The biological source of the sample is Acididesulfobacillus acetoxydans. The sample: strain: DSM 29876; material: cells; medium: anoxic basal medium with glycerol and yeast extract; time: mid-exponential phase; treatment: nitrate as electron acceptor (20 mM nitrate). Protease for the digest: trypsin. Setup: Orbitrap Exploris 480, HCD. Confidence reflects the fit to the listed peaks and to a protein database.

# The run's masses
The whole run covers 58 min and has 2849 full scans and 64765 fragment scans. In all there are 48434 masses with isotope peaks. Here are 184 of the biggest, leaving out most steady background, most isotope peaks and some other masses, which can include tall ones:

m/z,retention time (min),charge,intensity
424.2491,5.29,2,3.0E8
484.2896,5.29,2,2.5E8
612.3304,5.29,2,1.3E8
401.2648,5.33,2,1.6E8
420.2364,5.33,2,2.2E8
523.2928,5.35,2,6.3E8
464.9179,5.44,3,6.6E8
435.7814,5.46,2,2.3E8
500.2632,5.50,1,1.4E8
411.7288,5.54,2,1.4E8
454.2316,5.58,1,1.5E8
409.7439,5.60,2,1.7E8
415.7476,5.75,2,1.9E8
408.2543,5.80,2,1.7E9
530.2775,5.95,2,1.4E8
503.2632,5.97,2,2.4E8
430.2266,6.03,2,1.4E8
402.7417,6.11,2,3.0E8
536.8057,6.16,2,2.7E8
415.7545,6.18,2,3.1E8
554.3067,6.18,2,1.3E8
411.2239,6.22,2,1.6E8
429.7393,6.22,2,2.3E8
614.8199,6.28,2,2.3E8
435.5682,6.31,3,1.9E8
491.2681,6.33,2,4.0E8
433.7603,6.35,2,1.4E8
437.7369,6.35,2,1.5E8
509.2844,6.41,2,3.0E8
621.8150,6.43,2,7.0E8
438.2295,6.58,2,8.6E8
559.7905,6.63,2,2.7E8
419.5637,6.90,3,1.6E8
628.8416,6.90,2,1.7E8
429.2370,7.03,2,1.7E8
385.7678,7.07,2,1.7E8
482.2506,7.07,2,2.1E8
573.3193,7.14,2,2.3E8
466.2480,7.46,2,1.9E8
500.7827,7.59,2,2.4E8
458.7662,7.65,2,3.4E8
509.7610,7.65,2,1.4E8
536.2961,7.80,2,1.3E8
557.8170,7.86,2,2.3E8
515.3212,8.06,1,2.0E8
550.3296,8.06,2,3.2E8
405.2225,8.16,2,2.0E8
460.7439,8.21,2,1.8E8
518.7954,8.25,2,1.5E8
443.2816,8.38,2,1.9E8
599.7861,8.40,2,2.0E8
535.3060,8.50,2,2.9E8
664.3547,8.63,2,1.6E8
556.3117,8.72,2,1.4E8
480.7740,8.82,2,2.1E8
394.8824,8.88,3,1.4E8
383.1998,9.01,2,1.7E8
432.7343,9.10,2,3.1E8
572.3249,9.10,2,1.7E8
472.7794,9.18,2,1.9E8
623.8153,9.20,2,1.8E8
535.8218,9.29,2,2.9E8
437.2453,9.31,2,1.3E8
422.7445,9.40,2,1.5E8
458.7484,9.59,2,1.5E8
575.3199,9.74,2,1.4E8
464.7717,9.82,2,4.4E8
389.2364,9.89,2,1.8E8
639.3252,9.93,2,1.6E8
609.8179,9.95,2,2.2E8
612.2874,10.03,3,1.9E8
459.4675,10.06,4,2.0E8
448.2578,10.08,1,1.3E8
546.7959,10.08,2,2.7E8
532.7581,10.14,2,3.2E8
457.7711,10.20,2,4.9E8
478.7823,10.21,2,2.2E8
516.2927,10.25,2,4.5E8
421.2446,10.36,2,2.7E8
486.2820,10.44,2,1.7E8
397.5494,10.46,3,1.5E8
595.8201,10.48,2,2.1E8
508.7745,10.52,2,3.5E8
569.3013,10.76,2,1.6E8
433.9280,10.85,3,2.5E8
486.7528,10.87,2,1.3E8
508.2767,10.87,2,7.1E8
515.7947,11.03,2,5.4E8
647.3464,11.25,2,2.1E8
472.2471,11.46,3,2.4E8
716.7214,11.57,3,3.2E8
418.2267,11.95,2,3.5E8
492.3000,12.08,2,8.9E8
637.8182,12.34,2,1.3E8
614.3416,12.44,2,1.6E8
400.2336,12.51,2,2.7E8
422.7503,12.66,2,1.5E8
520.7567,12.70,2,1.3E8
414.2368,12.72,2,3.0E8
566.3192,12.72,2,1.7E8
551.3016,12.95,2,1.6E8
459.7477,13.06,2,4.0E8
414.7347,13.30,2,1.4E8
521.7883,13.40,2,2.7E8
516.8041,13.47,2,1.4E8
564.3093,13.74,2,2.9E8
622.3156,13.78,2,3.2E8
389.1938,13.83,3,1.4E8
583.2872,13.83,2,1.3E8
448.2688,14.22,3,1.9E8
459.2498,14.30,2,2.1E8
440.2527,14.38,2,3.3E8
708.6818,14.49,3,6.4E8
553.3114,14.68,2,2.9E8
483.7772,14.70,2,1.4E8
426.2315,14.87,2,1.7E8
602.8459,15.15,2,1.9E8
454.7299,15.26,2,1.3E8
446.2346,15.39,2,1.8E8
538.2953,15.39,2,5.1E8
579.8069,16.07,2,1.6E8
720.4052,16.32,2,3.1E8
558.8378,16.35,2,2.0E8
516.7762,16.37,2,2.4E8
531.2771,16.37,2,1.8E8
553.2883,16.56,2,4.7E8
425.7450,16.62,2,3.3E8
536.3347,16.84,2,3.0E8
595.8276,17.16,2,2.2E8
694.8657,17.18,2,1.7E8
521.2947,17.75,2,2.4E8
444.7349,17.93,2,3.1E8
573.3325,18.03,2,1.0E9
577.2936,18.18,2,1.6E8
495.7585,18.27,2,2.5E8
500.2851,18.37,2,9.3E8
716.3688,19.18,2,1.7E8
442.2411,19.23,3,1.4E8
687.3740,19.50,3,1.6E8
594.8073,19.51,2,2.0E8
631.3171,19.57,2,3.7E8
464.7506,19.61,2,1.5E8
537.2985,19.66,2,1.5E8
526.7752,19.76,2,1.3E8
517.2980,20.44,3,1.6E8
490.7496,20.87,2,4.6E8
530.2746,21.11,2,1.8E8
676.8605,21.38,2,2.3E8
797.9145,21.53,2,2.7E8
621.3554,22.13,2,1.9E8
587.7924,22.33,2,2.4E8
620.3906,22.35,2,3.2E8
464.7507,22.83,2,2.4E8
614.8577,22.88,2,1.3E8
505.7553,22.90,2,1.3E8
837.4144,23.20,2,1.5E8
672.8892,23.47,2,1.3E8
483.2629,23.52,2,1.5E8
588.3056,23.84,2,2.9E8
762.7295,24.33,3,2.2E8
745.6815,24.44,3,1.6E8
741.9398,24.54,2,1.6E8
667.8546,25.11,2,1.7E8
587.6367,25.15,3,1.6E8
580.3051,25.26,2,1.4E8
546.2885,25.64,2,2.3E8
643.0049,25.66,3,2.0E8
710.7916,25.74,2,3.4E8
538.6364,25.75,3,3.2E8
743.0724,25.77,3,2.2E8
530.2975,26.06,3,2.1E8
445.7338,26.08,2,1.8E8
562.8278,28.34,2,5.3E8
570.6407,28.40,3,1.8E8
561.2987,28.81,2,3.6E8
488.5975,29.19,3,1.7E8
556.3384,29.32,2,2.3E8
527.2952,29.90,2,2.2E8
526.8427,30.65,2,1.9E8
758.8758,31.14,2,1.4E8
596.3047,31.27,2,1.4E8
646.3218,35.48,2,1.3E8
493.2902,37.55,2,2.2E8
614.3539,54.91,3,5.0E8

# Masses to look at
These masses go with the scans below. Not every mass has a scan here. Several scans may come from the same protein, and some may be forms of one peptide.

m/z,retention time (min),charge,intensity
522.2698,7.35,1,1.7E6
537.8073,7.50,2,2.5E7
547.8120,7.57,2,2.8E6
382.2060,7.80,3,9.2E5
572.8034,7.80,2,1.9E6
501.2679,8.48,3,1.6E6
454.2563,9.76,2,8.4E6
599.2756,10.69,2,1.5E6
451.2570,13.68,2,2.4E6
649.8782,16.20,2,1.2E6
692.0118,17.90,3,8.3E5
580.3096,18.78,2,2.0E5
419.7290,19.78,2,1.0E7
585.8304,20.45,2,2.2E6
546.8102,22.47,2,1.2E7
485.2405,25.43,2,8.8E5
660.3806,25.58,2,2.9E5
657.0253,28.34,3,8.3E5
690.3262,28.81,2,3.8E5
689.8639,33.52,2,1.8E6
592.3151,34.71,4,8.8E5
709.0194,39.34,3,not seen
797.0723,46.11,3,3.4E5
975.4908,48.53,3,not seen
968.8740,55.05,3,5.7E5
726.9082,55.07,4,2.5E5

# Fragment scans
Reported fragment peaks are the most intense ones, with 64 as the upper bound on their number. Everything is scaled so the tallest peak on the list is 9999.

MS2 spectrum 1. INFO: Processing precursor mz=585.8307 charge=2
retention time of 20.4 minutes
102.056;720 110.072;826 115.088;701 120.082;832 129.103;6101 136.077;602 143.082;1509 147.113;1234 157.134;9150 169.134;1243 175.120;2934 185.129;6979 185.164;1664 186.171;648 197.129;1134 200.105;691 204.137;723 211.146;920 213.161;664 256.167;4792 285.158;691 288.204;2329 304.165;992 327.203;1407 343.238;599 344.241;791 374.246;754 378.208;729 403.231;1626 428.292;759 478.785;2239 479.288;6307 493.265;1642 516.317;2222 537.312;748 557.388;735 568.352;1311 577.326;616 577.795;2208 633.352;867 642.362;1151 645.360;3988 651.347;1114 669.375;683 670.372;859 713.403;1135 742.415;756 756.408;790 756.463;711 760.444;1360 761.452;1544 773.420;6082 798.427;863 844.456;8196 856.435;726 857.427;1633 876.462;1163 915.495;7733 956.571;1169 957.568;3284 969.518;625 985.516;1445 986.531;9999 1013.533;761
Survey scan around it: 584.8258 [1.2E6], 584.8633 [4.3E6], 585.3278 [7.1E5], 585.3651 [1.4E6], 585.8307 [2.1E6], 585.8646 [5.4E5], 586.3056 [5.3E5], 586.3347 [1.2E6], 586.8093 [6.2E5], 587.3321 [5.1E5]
Assignments: 175.120 y1, 304.165 y2, 403.231 y3, 516.317 y4, 645.360 y5, 773.420 y6, 844.456 y7, 915.495 y8, 986.531 y9, 185.129 b2, 256.167 b3, 327.203 b4, 378.208 y6-18^2, 157.134 a2, 115.088 internal AA-28, 143.082 internal AA, 185.164 internal LV-28, 200.105 internal AQ, 213.161 internal LV, 102.056 imm. E
Match: ALAAAQELVER, 99%
From: IstB-like ATP binding protein (DEACI_2525, A0A8S0Y3A3)

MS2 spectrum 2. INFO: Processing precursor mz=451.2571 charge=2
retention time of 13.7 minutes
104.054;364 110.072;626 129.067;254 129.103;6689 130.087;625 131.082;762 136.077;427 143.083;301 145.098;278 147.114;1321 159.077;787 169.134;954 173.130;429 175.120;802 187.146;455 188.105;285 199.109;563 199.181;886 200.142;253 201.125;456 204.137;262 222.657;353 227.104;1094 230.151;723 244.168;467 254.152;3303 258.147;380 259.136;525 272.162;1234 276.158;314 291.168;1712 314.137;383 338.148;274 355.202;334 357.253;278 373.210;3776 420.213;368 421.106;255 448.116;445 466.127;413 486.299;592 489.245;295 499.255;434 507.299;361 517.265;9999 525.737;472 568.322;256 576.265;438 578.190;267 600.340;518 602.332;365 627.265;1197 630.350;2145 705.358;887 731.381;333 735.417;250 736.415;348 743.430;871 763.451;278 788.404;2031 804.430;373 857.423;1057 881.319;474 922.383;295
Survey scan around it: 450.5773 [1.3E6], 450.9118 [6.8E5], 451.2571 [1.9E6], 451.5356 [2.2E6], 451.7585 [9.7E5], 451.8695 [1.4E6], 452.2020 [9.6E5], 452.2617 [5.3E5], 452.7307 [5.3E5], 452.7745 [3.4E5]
Assignments: 147.114 y1, 204.137 y2, 291.168 y3, 420.213 y4, 517.265 y5, 259.136 y5^2, 630.350 y6, 743.430 y7, 159.077 b2, 272.162 b3, 129.103 y1-18, 130.087 y1-17, 499.255 y5-18, 254.152 b3-18, 131.082 a2, 244.168 a3, 173.130 internal SL-28, 199.109 internal PE-28, 201.125 internal SL, 227.104 internal PE, 314.137 internal PES
Match: ASLIPESGK, 99%
From: Exonuclease (DEACI_1594, A0A8S0W895)

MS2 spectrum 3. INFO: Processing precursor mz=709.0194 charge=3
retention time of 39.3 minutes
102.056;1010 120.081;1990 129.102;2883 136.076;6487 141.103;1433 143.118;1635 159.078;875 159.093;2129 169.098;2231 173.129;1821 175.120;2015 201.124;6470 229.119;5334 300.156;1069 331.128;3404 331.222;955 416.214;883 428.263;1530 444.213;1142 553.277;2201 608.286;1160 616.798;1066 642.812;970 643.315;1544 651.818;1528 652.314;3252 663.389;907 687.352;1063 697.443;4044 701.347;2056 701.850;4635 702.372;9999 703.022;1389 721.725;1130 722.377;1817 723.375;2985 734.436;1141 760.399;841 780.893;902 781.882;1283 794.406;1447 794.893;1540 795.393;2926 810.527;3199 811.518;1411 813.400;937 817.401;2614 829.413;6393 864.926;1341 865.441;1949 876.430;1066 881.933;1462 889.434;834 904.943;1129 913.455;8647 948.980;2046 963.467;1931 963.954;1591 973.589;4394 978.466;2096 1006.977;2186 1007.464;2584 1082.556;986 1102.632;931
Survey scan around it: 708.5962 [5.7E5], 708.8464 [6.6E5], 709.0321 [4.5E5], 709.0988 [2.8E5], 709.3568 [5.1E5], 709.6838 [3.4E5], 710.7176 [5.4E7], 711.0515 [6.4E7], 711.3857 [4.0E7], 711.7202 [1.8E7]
Assignments: 175.120 y1, 331.222 y2, 723.375 y12^2, 780.893 y13^2, 829.413 y14^2, 864.926 y15^2, 913.455 y16^2, 948.980 y17^2, 229.119 b2, 300.156 b3, 904.943 y16-17^2, 201.124 a2, 703.022 p-18^3, 159.093 imm. W
Match: DLAPAPDTWLVAWGDADRR, 90%
From: Exonuclease (DEACI_1594, A0A8S0W895)

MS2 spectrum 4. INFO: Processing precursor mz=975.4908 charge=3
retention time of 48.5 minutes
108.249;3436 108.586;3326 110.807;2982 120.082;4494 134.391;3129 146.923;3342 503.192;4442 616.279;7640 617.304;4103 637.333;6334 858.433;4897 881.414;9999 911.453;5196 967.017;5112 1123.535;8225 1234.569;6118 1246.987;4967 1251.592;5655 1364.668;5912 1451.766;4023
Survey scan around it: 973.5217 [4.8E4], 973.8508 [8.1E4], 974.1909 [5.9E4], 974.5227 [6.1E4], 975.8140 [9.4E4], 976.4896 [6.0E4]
Assignments: 637.333 y5, 881.414 y7, 1123.535 y9, 1251.592 y10, 1364.668 y11, 503.192 b4, 616.279 b5, 1234.569 y10-17
Match: MNEQLPTVMTTNLSLQELEDYLGER, 90%
From: IstB-like ATP binding protein (DEACI_2525, A0A8S0Y3A3)

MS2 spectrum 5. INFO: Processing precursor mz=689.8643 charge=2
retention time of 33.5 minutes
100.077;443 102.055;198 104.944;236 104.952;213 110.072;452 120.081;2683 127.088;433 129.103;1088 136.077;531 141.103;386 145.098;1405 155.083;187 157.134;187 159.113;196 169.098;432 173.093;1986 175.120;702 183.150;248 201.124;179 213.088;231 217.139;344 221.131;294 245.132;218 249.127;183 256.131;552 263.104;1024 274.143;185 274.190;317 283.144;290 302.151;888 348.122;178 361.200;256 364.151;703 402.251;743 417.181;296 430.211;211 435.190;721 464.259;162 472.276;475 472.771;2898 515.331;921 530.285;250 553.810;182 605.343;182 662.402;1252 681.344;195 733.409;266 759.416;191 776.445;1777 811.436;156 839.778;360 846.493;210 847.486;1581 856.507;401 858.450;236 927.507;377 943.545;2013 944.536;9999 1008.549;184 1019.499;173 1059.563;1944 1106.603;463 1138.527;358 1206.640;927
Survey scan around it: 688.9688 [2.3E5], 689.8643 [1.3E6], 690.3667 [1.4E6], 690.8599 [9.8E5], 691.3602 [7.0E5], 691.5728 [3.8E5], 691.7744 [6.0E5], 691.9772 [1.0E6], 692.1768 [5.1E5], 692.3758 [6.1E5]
Assignments: 175.120 y1, 274.190 y2, 402.251 y3, 515.331 y4, 662.402 y5, 776.445 y6, 847.486 y7, 944.536 y8, 472.771 y8^2, 1059.563 y9, 530.285 y9^2, 1206.640 y10, 173.093 b2, 435.190 b4, 759.416 y6-17, 927.507 y8-17, 464.259 y8-17^2, 155.083 b2-18, 302.151 b3-18, 417.181 b4-18, 145.098 a2, 681.344 p-17^2, 141.103 internal PA-28, 169.098 internal PA, 213.088 internal DP, 221.131 internal TF-28, 249.127 internal TF, 263.104 internal FD, 283.144 internal PAN, 364.151 internal TFD, 430.211 internal PANF, 120.081 imm. F
Match: ATFDPANFIQVR, 99%
From: Xylose isomerase domain-containing protein TIM barrel (DEACI_3302, A0A8S0VY54)
Likely co-fragmented peptide: SSVYPLQMLSVR (2+, m/z 690.37): 274.143 b3, 605.343 y5, 733.409 y6, 846.493 y7, 943.545 y8, 1106.603 y9

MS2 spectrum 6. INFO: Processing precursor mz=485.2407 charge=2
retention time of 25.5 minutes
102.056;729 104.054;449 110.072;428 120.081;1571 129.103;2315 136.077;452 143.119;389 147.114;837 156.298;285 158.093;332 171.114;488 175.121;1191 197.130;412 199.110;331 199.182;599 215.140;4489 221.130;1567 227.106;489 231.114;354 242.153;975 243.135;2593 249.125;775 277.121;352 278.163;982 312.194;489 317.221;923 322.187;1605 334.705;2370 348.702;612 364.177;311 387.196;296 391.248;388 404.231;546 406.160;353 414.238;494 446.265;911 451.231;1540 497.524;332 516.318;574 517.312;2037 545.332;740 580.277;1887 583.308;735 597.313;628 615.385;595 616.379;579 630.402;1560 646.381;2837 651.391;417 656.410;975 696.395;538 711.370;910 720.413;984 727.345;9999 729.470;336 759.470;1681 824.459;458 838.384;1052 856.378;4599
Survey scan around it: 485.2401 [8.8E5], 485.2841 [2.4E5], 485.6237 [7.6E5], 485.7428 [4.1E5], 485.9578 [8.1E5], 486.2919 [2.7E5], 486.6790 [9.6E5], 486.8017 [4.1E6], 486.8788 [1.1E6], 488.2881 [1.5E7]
Assignments: 175.121 y1, 322.187 y2, 451.231 y3, 580.277 y4, 727.345 y5, 364.177 y5^2, 856.378 y6, 243.135 b2, 158.093 y1-17, 838.384 y6-18, 215.140 a2, 249.125 internal EF-28, 277.121 internal EF, 406.160 internal EFE, 102.056 imm. E, 120.081 imm. F
Match: IEFEEFR, 99%
From: Ferredoxin hydrogenase (DEACI_0388, A0A8S0VY21)
Likely co-fragmented peptide: PEKEVILTVEGLK (3+, m/z 485.62): 147.114 y1, 227.106 b2, 317.221 y3, 446.265 y4, 545.332 y5, 583.308 b5, 646.381 y6, 696.395 b6, 759.470 y7

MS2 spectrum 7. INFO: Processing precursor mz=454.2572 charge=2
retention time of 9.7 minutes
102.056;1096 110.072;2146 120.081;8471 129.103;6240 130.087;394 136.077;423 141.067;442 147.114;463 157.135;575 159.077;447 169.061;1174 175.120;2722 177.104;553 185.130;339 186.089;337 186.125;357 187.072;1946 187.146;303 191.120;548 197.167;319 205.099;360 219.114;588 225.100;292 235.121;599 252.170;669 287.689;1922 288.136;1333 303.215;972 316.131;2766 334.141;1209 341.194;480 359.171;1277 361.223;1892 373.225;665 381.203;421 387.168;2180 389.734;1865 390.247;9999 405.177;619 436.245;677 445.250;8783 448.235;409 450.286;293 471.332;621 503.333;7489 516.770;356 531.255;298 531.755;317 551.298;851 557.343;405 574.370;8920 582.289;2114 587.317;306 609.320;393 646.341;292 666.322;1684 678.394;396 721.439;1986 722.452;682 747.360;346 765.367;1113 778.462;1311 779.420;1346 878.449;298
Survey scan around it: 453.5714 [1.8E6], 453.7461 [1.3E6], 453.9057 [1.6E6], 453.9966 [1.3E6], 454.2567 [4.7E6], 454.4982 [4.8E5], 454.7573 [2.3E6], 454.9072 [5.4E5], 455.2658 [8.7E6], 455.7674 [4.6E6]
Assignments: 175.120 y1, 303.215 y2, 390.247 y3, 503.333 y4, 252.170 y4^2, 574.370 y5, 287.689 y5^2, 721.439 y6, 361.223 y6^2, 778.462 y7, 389.734 y7^2, 187.072 b2, 334.141 b3, 405.177 b4, 373.225 y3-17, 557.343 y5-17, 169.061 b2-18, 316.131 b3-18, 387.168 b4-18, 102.056 a1, 159.077 a2, 445.250 p-18^2, 157.135 internal AI-28, 177.104 internal GF-28, 185.130 internal AI, 191.120 internal FA-28, 205.099 internal GF, 219.114 internal FA, 120.081 imm. F
Match: EGFAISKR, 99%
From: Phosphoribosyl transferase domain protein (DEACI_0523, A0A8S0W6J1)

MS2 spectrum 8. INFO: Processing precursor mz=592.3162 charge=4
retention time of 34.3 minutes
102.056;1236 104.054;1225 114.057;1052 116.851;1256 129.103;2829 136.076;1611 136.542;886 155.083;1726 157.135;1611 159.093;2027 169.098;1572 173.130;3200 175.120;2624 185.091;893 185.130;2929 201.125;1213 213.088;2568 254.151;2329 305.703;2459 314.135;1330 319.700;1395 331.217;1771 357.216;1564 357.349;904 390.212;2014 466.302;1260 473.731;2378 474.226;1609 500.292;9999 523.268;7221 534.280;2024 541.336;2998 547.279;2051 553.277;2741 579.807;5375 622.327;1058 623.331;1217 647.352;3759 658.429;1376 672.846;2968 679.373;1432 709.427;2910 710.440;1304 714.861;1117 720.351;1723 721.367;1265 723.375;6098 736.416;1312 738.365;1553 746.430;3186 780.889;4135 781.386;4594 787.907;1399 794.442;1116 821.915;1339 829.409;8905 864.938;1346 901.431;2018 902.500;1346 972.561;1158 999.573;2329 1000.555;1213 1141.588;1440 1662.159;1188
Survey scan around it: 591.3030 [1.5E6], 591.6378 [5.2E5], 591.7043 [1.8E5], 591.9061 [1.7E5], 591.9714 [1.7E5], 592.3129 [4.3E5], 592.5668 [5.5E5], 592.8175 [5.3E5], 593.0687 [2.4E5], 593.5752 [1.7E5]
Against scan 3, the neutral mass is about 241.20 Da heavier. The peaks in common include that scan's y1, y2, y12^2, y13^2, y14^2 and y15^2.
Assignments: 175.120 y1, 331.217 y2, 473.731 y8^2, 523.268 y9^2, 579.807 y10^2, 672.846 y11^2, 723.375 y12^2, 780.889 y13^2, 829.409 y14^2, 553.277 y14^3, 864.938 y15^2, 357.216 b3, 541.336 b5, 319.700 b6^2, 709.427 b7, 746.430 b14^2, 1141.588 y10-17, 714.861 y12-17^2, 314.135 internal PDT, 500.292 internal TWLV, 159.093 imm. W, 781.386 y13^2 13C
Match: LKDLAPAPDTWLVAWGDADRR, 99%
From: Exonuclease (DEACI_1594, A0A8S0W895)

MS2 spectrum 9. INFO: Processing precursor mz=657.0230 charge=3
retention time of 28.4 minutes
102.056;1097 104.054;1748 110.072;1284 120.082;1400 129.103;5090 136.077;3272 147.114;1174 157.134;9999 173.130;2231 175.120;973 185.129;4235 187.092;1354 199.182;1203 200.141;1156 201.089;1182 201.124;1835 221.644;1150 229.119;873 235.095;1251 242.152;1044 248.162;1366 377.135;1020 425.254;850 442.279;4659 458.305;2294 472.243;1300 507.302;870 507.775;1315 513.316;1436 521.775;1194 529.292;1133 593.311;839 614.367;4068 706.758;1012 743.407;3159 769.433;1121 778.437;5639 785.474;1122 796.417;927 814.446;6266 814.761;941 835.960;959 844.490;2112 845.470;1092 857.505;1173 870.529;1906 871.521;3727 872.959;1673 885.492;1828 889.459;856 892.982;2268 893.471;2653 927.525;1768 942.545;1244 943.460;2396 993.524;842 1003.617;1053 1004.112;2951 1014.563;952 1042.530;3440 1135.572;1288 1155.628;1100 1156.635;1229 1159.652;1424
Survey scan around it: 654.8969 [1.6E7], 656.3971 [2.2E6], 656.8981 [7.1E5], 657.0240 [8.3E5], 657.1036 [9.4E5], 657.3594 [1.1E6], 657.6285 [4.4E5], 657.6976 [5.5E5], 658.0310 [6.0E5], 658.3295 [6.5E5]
Assignments: 175.120 y1, 442.279 y4, 221.644 y4^2, 513.316 y5, 614.367 y6, 743.407 y7, 814.446 y8, 927.525 y9, 778.437 y14^2, 835.960 y15^2, 892.982 y16^2, 185.129 b2, 943.460 b8, 472.243 b8^2, 1042.530 b9, 521.775 b9^2, 1155.628 b10, 425.254 y4-17, 796.417 y8-18, 1156.635 y11-17, 769.433 y14-18^2, 889.459 b17-17^2, 157.134 a2, 201.089 internal AE, 102.056 imm. E, 120.082 imm. F
Match: ALNDPERFVIAETAPAVR, 99%
From: Ferredoxin hydrogenase (DEACI_0388, A0A8S0VY21)

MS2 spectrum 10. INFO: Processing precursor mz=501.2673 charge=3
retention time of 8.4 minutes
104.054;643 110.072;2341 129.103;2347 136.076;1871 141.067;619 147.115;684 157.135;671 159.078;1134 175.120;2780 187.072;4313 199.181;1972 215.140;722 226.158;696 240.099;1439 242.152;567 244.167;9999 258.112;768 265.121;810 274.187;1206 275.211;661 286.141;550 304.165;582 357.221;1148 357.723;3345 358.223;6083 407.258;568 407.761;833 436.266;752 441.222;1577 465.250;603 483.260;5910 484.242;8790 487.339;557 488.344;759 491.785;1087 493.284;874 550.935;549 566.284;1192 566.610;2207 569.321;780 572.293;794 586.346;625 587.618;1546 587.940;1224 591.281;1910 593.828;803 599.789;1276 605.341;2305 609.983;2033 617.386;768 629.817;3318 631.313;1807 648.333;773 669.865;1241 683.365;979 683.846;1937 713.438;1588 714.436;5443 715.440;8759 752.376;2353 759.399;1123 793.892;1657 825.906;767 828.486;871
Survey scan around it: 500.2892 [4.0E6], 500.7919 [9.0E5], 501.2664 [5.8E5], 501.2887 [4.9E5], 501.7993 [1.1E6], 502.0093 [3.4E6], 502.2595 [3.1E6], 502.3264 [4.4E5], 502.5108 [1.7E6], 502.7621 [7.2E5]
Assignments: 147.115 y1, 244.167 y2, 605.341 y11^2, 669.865 y12^2, 591.281 b5, 572.293 b10^2, 629.817 b11^2, 129.103 y1-18, 226.158 y2-18, 265.121 a2, 136.076 imm. Y
Match: YEAARPELGRDPK, 99%
From: Ferredoxin hydrogenase (DEACI_0388, A0A8S0VY21)

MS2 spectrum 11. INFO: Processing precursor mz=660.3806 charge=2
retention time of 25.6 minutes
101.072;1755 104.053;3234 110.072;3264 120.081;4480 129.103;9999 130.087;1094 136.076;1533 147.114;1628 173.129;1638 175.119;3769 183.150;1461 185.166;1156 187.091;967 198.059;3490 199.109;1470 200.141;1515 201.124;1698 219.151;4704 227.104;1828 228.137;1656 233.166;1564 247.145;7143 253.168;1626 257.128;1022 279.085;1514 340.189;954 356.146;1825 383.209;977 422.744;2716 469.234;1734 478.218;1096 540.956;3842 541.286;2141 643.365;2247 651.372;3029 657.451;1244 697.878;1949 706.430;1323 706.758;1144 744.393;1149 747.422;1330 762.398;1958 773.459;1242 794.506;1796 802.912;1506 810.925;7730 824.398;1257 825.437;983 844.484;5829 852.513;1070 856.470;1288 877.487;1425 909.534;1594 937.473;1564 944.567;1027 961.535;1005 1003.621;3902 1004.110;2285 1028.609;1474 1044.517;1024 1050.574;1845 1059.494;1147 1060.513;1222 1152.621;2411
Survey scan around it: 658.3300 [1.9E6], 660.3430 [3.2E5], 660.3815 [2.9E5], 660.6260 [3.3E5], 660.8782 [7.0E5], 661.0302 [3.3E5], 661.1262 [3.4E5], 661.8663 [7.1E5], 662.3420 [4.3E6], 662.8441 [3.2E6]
Assignments: 175.119 y1, 824.398 y8, 937.473 y9, 469.234 y9^2, 1050.574 y10, 944.567 b8, 253.168 b2-17, 651.372 p-18^2, 120.081 imm. F
Match: LRLLETFAGSGR, 90%
From: Ferric uptake regulator family (DEACI_0286, A0A8S0X303)

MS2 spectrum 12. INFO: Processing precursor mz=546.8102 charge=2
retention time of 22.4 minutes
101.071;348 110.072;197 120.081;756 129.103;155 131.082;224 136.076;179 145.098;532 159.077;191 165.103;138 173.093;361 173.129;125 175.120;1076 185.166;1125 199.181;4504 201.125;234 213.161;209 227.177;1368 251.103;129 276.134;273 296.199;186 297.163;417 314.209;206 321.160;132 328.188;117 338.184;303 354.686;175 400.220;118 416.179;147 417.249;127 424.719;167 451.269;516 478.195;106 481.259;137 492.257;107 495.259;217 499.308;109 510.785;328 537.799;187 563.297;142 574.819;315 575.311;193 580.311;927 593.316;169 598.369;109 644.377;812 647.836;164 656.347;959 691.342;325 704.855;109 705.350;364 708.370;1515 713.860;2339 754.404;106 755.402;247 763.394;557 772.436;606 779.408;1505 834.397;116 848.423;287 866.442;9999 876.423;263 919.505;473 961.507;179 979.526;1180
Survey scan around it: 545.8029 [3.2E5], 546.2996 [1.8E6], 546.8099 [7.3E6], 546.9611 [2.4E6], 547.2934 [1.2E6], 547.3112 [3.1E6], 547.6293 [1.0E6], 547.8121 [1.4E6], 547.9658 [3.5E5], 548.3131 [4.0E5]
Assignments: 175.120 y1, 338.184 y2, 451.269 y3, 580.311 y4, 708.370 y5, 354.686 y5^2, 779.408 y6, 866.442 y7, 979.526 y8, 227.177 b2, 314.209 b3, 321.160 y2-17, 691.342 y5-17, 848.423 y7-18, 424.719 y7-18^2, 961.507 y8-18, 481.259 y8-18^2, 296.199 b3-18, 199.181 a2, 537.799 p-18^2, 131.082 internal SA-28, 159.077 internal SA, 173.129 internal LS-28, 201.125 internal LS, 400.220 internal LSAQ, 416.179 internal SAQE, 101.071 imm. Q, 136.076 imm. Y
Match: LLSAQELYR, 99%
From: Ferric uptake regulator family (DEACI_0286, A0A8S0X303)
Likely co-fragmented peptide: TAFQVQLER (2+, m/z 546.30): 173.093 b2, 417.249 y3, 644.377 y5, 772.436 y6, 919.505 y7

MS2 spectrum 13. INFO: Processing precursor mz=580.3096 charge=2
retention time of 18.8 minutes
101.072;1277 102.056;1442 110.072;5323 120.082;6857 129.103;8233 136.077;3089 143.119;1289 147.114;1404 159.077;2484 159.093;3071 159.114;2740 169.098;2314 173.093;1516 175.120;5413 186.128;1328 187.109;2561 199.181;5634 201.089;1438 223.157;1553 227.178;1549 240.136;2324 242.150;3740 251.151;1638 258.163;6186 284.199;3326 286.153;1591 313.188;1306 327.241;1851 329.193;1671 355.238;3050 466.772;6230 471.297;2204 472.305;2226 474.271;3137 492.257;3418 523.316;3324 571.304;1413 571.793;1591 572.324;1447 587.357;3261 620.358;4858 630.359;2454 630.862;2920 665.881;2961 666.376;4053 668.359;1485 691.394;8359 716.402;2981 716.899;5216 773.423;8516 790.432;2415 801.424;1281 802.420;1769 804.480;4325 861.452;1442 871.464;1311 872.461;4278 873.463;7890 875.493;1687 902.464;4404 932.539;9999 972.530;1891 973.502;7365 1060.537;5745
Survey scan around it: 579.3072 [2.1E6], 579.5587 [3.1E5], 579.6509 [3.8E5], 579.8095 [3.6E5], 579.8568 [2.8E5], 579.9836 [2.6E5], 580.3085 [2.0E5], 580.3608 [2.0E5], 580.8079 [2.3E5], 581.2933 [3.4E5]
Assignments: 175.120 y1, 474.271 y4, 587.357 y5, 716.402 y6, 773.423 y7, 902.464 y8, 973.502 y9, 1060.537 y10, 187.109 b2, 286.153 y2-18, 169.098 b2-18, 240.136 b3-18, 159.114 a2, 571.304 p-18^2, 571.793 p-17^2, 102.056 imm. E
Match: VSAEGELGLER, 90%
From: Exonuclease (DEACI_1594, A0A8S0W895)
Likely co-fragmented peptide: LLGALAKYPGR (2+, m/z 579.86): 227.178 b2, 284.199 b3, 329.193 y3, 355.238 b4, 492.257 y4, 620.358 y5, 691.394 y6, 804.480 y7, 932.539 y9

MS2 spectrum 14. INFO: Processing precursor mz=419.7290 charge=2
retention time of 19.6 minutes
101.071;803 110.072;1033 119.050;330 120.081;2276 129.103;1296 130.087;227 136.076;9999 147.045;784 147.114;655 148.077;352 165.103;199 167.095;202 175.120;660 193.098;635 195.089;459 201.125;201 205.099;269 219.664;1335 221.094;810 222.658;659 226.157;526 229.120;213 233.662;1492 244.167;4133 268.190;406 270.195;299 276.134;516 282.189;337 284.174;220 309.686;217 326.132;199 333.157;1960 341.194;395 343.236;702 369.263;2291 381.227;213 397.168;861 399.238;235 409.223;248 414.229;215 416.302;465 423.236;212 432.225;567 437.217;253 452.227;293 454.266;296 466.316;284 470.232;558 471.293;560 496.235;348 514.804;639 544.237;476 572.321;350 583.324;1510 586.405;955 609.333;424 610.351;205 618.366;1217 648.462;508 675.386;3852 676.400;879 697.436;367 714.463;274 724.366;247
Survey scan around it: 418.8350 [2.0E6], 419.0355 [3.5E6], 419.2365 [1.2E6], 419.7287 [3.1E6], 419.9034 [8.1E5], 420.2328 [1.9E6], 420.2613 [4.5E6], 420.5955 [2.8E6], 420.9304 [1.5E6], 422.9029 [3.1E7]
Assignments: 147.114 y1, 244.167 y2, 343.236 y3, 471.293 y4, 618.366 y5, 309.686 y5^2, 675.386 y6, 221.094 b2, 129.103 y1-18, 130.087 y1-17, 226.157 y2-18, 454.266 y4-17, 193.098 a2, 205.099 internal GF, 276.134 internal FQ, 333.157 internal GFQ, 432.225 internal GFQV, 101.071 imm. Q, 120.081 imm. F, 136.076 imm. Y
Match: YGFQVPK, 99%
From: Large ribosomal subunit protein uL4 (rplD, A0A8S0WEH9)
Likely co-fragmented peptide: HGMAFQGLLKR (3+, m/z 419.90): 175.120 y1, 195.089 b2, 326.132 b3, 397.168 b4, 416.302 y3, 544.237 b5, 586.405 y5, 714.463 y6

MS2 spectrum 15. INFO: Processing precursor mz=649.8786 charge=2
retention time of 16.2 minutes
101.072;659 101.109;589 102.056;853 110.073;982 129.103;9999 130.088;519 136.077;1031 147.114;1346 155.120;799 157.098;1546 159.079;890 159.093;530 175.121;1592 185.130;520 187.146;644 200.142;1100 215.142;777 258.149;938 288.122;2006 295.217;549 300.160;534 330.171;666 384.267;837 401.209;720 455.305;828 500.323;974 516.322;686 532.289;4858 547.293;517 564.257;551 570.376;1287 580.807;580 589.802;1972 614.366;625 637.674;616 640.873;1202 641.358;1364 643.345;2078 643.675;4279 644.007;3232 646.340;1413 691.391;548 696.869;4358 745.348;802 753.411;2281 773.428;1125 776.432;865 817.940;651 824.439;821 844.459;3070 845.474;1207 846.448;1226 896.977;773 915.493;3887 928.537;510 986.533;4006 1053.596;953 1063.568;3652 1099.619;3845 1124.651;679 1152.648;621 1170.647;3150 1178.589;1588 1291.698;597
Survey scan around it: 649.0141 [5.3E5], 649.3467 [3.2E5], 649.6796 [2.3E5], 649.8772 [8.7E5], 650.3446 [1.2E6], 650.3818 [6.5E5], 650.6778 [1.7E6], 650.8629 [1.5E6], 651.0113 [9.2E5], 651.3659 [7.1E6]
Relative to scan 1, the neutral mass is about 128.10 Da heavier. Recurring here: that scan's y1, y4, y6, y7, y8 and y9. Moved by the same mass: scan 1's b3 to 384.267 (b4 here), b4 to 455.305 (b5 here).
Assignments: 175.121 y1, 516.322 y4, 773.428 y6, 844.459 y7, 915.493 y8, 986.533 y9, 1099.619 y10, 1170.647 y11, 200.142 b2, 384.267 b4, 455.305 b5, 1124.651 b11, 1152.648 y11-18, 295.217 b3-18, 101.109 a1, 640.873 p-18^2, 641.358 p-17^2, 101.072 imm. Q, 102.056 imm. E
Match: KALAAAQELVER, 99%
From: IstB-like ATP binding protein (DEACI_2525, A0A8S0Y3A3)
Likely co-fragmented peptide: GVTGEITIDPNTHNPQKK (3+, m/z 650.34): 147.114 y1, 157.098 b2, 258.149 b3, 500.323 y4, 614.366 y5, 1291.698 y11

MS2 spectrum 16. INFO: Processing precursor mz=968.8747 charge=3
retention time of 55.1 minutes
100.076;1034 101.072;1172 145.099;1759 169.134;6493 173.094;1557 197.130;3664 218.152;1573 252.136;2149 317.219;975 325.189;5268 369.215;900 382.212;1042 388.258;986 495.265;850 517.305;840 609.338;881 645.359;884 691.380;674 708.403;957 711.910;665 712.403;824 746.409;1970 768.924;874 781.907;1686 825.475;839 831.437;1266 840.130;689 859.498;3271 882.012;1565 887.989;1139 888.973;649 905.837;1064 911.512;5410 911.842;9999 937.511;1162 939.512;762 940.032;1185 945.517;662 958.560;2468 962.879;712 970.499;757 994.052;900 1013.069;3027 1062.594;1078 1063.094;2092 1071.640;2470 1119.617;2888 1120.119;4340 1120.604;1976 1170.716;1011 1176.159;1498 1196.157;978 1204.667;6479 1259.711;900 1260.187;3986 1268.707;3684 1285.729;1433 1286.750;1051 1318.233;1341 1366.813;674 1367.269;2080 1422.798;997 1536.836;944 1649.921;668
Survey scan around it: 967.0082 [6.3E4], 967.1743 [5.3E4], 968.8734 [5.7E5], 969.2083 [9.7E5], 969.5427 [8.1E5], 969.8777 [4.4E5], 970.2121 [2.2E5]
Assignments: 218.152 y2, 317.219 y3, 388.258 y4, 517.305 y5, 645.359 y6, 746.409 y7, 859.498 y8, 958.560 y9, 1071.640 y10, 1170.716 y11, 1285.729 y12, 1422.798 y13, 711.910 y13^2, 1536.836 y14, 768.924 y14^2, 1649.921 y15, 825.475 y15^2, 882.012 y16^2, 939.512 y17^2, 1013.069 y18^2, 1062.594 y19^2, 1119.617 y20^2, 1176.159 y21^2, 1204.667 y22^2, 1268.707 y23^2, 1318.233 y24^2, 911.512 y25^3, 173.094 b2, 369.215 b4, 1196.157 y22-17^2, 1259.711 y23-18^2, 1260.187 y23-17^2, 252.136 b3-18, 145.099 a2, 962.879 p-18^3, 169.134 internal PV-28, 197.130 internal PV, 325.189 internal PVQ, 382.212 internal PVQG, 609.338 internal PVQGLN, 101.072 imm. Q, 911.842 y25^3 13C, 1063.094 y19^2 13C, 1120.119 y20^2 13C
Match: ATPVQGLNVFDILNHDVLVLTQEAVAK, 99%
From: Large ribosomal subunit protein uL4 (rplD, A0A8S0WEH9)

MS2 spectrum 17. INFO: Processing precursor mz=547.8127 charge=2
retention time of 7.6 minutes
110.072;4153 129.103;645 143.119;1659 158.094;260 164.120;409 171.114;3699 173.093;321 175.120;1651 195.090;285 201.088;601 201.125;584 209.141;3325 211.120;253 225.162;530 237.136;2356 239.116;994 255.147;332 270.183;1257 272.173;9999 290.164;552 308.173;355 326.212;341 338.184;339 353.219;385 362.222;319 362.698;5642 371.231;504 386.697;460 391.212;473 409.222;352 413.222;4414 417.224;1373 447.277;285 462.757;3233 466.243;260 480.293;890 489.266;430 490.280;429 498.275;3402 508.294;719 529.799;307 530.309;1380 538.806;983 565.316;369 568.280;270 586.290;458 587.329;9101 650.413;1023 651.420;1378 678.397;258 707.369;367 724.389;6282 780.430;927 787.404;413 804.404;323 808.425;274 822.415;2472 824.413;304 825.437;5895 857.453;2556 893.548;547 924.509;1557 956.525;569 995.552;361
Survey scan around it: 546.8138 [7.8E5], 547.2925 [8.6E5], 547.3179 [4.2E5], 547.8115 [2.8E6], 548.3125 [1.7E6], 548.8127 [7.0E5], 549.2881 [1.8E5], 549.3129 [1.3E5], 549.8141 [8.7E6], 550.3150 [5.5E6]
Assignments: 175.120 y1, 417.224 y4, 530.309 y5, 587.329 y6, 724.389 y7, 362.698 y7^2, 825.437 y8, 413.222 y8^2, 924.509 y9, 462.757 y9^2, 995.552 y10, 498.275 y10^2, 171.114 b2, 270.183 b3, 371.231 b4, 508.294 b5, 565.316 b6, 678.397 b7, 158.094 y1-17, 707.369 y7-17, 489.266 y10-18^2, 353.219 b4-18, 490.280 b5-18, 143.119 a2, 480.293 a5, 538.806 p-18^2, 195.090 internal HG, 201.125 internal VT, 211.120 internal TH-28, 239.116 internal TH, 338.184 internal VTH, 409.222 internal AVTH, 110.072 imm. H
Match: VAVTHGLGNAR, 99%
From: Ferredoxin hydrogenase (DEACI_0388, A0A8S0VY21)
Likely co-fragmented peptide: HVAGTQLDPR (2+, m/z 547.29): 237.136 b2, 272.173 y2, 308.173 b3, 466.243 b5, 822.415 b8, 857.453 y8, 956.525 y9

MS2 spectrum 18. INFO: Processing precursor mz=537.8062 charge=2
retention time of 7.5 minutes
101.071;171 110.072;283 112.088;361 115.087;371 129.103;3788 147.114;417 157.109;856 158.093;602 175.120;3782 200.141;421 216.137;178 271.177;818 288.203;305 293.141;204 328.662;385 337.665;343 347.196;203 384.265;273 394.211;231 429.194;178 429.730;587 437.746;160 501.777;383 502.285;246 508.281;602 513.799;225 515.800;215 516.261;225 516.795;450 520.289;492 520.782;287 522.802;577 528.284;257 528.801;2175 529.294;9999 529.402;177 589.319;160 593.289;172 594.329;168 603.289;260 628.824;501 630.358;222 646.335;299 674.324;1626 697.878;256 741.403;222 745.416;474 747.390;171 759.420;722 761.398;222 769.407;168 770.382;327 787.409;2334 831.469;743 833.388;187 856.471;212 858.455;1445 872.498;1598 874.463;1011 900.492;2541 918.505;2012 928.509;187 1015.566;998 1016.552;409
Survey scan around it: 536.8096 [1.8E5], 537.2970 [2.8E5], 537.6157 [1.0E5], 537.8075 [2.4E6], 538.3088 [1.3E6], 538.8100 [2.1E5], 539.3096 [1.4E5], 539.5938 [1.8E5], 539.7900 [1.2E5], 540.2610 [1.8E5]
Assignments: 175.120 y1, 288.203 y2, 831.469 y8, 918.505 y9, 516.261 b5, 603.289 b6, 674.324 b7, 337.665 b7^2, 787.409 b8, 394.211 b8^2, 900.492 b9, 157.109 y1-18, 158.093 y1-17, 271.177 y2-17, 384.265 y3-17, 293.141 b6-18^2, 328.662 b7-18^2, 769.407 b8-18, 770.382 b8-17, 759.420 a8, 872.498 a9, 528.801 p-18^2, 529.294 p-17^2, 101.071 imm. Q, 112.088 imm. R-17
Match: RSGSQSALLR, 99%
From: Large ribosomal subunit protein uL4 (rplD, A0A8S0WEH9)

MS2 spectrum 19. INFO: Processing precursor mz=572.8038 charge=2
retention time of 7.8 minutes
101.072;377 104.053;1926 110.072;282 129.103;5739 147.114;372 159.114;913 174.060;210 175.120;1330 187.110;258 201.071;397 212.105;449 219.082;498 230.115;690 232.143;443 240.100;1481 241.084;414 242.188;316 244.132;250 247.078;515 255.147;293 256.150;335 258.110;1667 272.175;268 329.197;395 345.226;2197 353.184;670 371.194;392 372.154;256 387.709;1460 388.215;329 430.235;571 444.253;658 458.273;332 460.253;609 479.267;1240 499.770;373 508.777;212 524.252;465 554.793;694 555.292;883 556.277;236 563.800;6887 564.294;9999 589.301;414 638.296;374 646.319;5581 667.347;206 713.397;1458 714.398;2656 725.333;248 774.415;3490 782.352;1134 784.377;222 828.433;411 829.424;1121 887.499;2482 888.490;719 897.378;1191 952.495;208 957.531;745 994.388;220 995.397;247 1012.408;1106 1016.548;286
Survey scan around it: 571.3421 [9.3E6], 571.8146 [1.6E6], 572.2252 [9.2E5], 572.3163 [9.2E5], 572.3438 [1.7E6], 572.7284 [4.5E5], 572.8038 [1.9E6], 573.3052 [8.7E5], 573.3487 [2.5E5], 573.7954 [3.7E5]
Assignments: 175.120 y1, 345.226 y3, 460.253 y4, 589.301 y5, 646.319 y6, 774.415 y7, 387.709 y7^2, 887.499 y8, 444.253 y8^2, 1016.548 y9, 508.777 y9^2, 258.110 b2, 371.194 b3, 499.770 y9-18^2, 240.100 b2-18, 241.084 b2-17, 353.184 b3-18, 667.347 b6-18, 101.072 a1, 230.115 a2, 563.800 p-18^2, 564.294 p-17^2, 242.188 internal IK
Match: QEIKGEDGLR, 99%
From: Amino acid synthesis, putative (DEACI_1469, A0A8S0XB63)
Likely co-fragmented peptide: MDDGSNYEGR (2+, m/z 572.23): 232.143 y2, 247.078 b2, 524.252 y4, 638.296 y5, 782.352 y7, 897.378 y8, 1012.408 y9

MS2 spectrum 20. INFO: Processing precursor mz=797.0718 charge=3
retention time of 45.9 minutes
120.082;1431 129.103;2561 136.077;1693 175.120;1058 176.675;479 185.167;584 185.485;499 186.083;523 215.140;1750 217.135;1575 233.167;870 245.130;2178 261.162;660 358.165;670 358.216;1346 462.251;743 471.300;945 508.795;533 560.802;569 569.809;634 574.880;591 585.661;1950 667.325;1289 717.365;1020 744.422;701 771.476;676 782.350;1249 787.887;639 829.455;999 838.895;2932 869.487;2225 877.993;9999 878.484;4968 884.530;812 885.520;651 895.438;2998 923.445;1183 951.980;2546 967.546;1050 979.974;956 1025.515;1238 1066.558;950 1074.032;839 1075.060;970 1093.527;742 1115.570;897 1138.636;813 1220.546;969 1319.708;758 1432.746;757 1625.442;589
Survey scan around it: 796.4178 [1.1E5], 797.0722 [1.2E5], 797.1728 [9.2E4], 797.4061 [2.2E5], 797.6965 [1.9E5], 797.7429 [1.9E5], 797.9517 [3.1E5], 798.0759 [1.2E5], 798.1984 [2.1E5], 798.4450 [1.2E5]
Assignments: 175.120 y1, 462.251 y3, 1220.546 y10, 667.325 y11^2, 782.350 y13^2, 838.895 y14^2, 895.438 y15^2, 951.980 y16^2, 1025.515 y17^2, 1074.032 y18^2, 215.140 a2, 358.216 internal IPF, 471.300 internal IPFL, 120.082 imm. F, 136.077 imm. Y
Match: EIPFLILDDLGAHNYTDWTR, 99%
From: IstB-like ATP binding protein (DEACI_2525, A0A8S0Y3A3)

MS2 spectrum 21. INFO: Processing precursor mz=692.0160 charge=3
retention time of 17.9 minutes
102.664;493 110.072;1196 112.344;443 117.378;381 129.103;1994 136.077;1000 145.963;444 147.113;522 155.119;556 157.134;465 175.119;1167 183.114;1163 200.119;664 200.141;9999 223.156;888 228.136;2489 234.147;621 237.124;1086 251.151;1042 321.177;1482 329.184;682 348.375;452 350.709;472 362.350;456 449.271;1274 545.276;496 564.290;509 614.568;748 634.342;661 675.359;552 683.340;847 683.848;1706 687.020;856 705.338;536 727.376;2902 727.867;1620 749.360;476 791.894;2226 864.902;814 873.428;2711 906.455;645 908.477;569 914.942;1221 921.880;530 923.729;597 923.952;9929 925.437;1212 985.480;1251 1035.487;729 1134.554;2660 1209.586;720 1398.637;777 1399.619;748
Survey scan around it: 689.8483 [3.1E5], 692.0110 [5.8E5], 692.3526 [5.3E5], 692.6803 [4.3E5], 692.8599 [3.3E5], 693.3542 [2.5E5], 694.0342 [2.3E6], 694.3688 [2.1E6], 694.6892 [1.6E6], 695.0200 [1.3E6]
Assignments: 147.113 y1, 234.147 y2, 321.177 y3, 449.271 y4, 634.342 y11^2, 727.376 y13^2, 791.894 y14^2, 873.428 y15^2, 923.952 y16^2, 228.136 b2, 329.184 b3, 129.103 y1-18, 864.902 y15-17^2, 914.942 y16-18^2, 200.141 a2, 136.077 imm. Y
Match: NITYEGEESRFAIDKSSK, 99%
From: Ferredoxin hydrogenase (DEACI_0388, A0A8S0VY21)

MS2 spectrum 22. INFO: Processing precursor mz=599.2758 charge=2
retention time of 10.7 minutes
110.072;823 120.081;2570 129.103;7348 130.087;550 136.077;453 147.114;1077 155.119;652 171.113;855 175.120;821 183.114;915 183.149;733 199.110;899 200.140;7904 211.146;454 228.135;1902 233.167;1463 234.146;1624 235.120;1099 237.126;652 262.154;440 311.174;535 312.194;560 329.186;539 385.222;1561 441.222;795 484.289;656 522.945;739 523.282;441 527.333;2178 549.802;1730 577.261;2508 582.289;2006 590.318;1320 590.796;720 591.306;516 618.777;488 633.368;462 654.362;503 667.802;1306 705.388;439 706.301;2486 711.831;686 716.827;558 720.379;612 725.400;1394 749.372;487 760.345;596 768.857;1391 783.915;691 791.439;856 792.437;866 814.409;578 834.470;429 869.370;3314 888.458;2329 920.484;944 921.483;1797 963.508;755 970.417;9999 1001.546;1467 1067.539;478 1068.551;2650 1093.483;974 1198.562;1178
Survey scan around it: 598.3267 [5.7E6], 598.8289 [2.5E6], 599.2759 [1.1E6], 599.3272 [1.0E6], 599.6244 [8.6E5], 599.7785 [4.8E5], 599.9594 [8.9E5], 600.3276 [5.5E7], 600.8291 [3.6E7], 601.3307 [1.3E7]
Assignments: 175.120 y1, 262.154 y2, 577.261 y5, 706.301 y6, 869.370 y7, 970.417 y8, 228.135 b2, 329.186 b3, 311.174 b3-18, 200.140 a2, 136.077 imm. Y
Match: NITYEGEESR, 99%
From: Ferredoxin hydrogenase (DEACI_0388, A0A8S0VY21)

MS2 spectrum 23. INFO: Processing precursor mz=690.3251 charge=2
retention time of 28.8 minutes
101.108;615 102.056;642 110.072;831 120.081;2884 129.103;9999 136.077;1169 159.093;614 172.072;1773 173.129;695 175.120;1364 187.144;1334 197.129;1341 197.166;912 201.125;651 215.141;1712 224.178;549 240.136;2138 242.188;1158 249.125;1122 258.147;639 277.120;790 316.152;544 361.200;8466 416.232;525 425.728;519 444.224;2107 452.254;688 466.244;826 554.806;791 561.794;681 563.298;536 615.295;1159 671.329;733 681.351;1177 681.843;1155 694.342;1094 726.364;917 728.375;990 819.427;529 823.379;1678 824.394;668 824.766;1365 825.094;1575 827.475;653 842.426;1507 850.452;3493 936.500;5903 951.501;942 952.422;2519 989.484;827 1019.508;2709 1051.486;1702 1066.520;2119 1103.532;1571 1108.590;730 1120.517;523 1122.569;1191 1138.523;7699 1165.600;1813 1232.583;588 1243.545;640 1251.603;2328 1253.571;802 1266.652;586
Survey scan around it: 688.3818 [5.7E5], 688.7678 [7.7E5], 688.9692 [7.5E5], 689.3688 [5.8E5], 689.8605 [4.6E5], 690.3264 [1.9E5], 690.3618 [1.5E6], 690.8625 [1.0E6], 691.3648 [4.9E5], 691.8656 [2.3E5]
Assignments: 175.120 y1, 615.295 y4, 728.375 y5, 842.426 y6, 989.484 y7, 1103.532 y8, 1232.583 y9, 277.120 b2, 249.125 a2, 102.056 imm. E, 120.081 imm. F, 136.077 imm. Y
Match: FENFNLNYYR, 90%
From: IstB-like ATP binding protein (DEACI_2525, A0A8S0Y3A3)
Likely co-fragmented peptide: KLSVEEFADWR (2+, m/z 690.36): 242.188 b2, 361.200 y2, 823.379 y6, 952.422 y7, 1019.508 b9, 1051.486 y8, 1138.523 y9, 1251.603 y10

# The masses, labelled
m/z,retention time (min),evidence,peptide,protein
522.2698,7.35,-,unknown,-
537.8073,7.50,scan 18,RSGSQSALLR,rplD
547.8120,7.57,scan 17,VAVTHGLGNAR,Ferredoxin hydrogenase (A0A8S0VY21)
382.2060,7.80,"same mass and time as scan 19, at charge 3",QEIKGEDGLR,"Amino acid synthesis, putative (A0A8S0XB63)"
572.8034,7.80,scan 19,QEIKGEDGLR,"Amino acid synthesis, putative (A0A8S0XB63)"
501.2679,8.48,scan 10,YEAARPELGRDPK,Ferredoxin hydrogenase (A0A8S0VY21)
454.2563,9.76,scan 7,EGFAISKR,Phosphoribosyl transferase domain protein (A0A8S0W6J1)
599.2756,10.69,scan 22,NITYEGEESR,Ferredoxin hydrogenase (A0A8S0VY21)
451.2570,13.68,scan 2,ASLIPESGK,Exonuclease (A0A8S0W895)
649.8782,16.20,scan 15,KALAAAQELVER,IstB-like ATP binding protein (A0A8S0Y3A3)
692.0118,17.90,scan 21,NITYEGEESRFAIDKSSK,Ferredoxin hydrogenase (A0A8S0VY21)
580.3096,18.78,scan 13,VSAEGELGLER,Exonuclease (A0A8S0W895)
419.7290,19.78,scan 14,YGFQVPK,rplD
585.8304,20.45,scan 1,ALAAAQELVER,IstB-like ATP binding protein (A0A8S0Y3A3)
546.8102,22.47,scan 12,LLSAQELYR,Ferric uptake regulator family (A0A8S0X303)
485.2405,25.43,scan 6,IEFEEFR,Ferredoxin hydrogenase (A0A8S0VY21)
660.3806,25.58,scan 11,LRLLETFAGSGR,Ferric uptake regulator family (A0A8S0X303)
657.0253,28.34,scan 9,ALNDPERFVIAETAPAVR,Ferredoxin hydrogenase (A0A8S0VY21)
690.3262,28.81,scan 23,FENFNLNYYR,IstB-like ATP binding protein (A0A8S0Y3A3)
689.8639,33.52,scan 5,ATFDPANFIQVR,Xylose isomerase domain-containing protein TIM barrel (A0A8S0VY54)
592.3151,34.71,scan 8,LKDLAPAPDTWLVAWGDADRR,Exonuclease (A0A8S0W895)
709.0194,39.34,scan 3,DLAPAPDTWLVAWGDADRR,Exonuclease (A0A8S0W895)
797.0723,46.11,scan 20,EIPFLILDDLGAHNYTDWTR,IstB-like ATP binding protein (A0A8S0Y3A3)
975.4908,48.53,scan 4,MNEQLPTVMTTNLSLQELEDYLGER,IstB-like ATP binding protein (A0A8S0Y3A3)
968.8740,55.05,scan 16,ATPVQGLNVFDILNHDVLVLTQEAVAK,rplD
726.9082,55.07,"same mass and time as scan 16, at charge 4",ATPVQGLNVFDILNHDVLVLTQEAVAK,rplD

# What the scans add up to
- Scans 1, 4, 15, 20 and 23: 5 peptides of IstB-like ATP binding protein (DEACI_2525, A0A8S0Y3A3). These scans cover residues 94-103, 116-127, 198-217 and 228-252 of its 288 residues.
- Scans 2, 3, 8 and 13: 4 peptides of Exonuclease (DEACI_1594, A0A8S0W895). These scans cover residues 29-39, 80-100 and 181-189 of its 198 residues.
- Scans 6, 9, 10, 17, 21 and 22: 6 peptides of Ferredoxin hydrogenase (DEACI_0388, A0A8S0VY21). These scans cover residues 126-143, 222-239, 365-377, 449-455 and 474-484 of its 580 residues.
- Scans 11 and 12: 2 peptides of Ferric uptake regulator family (DEACI_0286, A0A8S0X303). These scans cover residues 34-54 of its 154 residues.
- Scans 14, 16 and 18: 3 peptides of Large ribosomal subunit protein uL4 (rplD, A0A8S0WEH9). These scans cover residues 45-54, 97-103 and 175-201 of its 207 residues.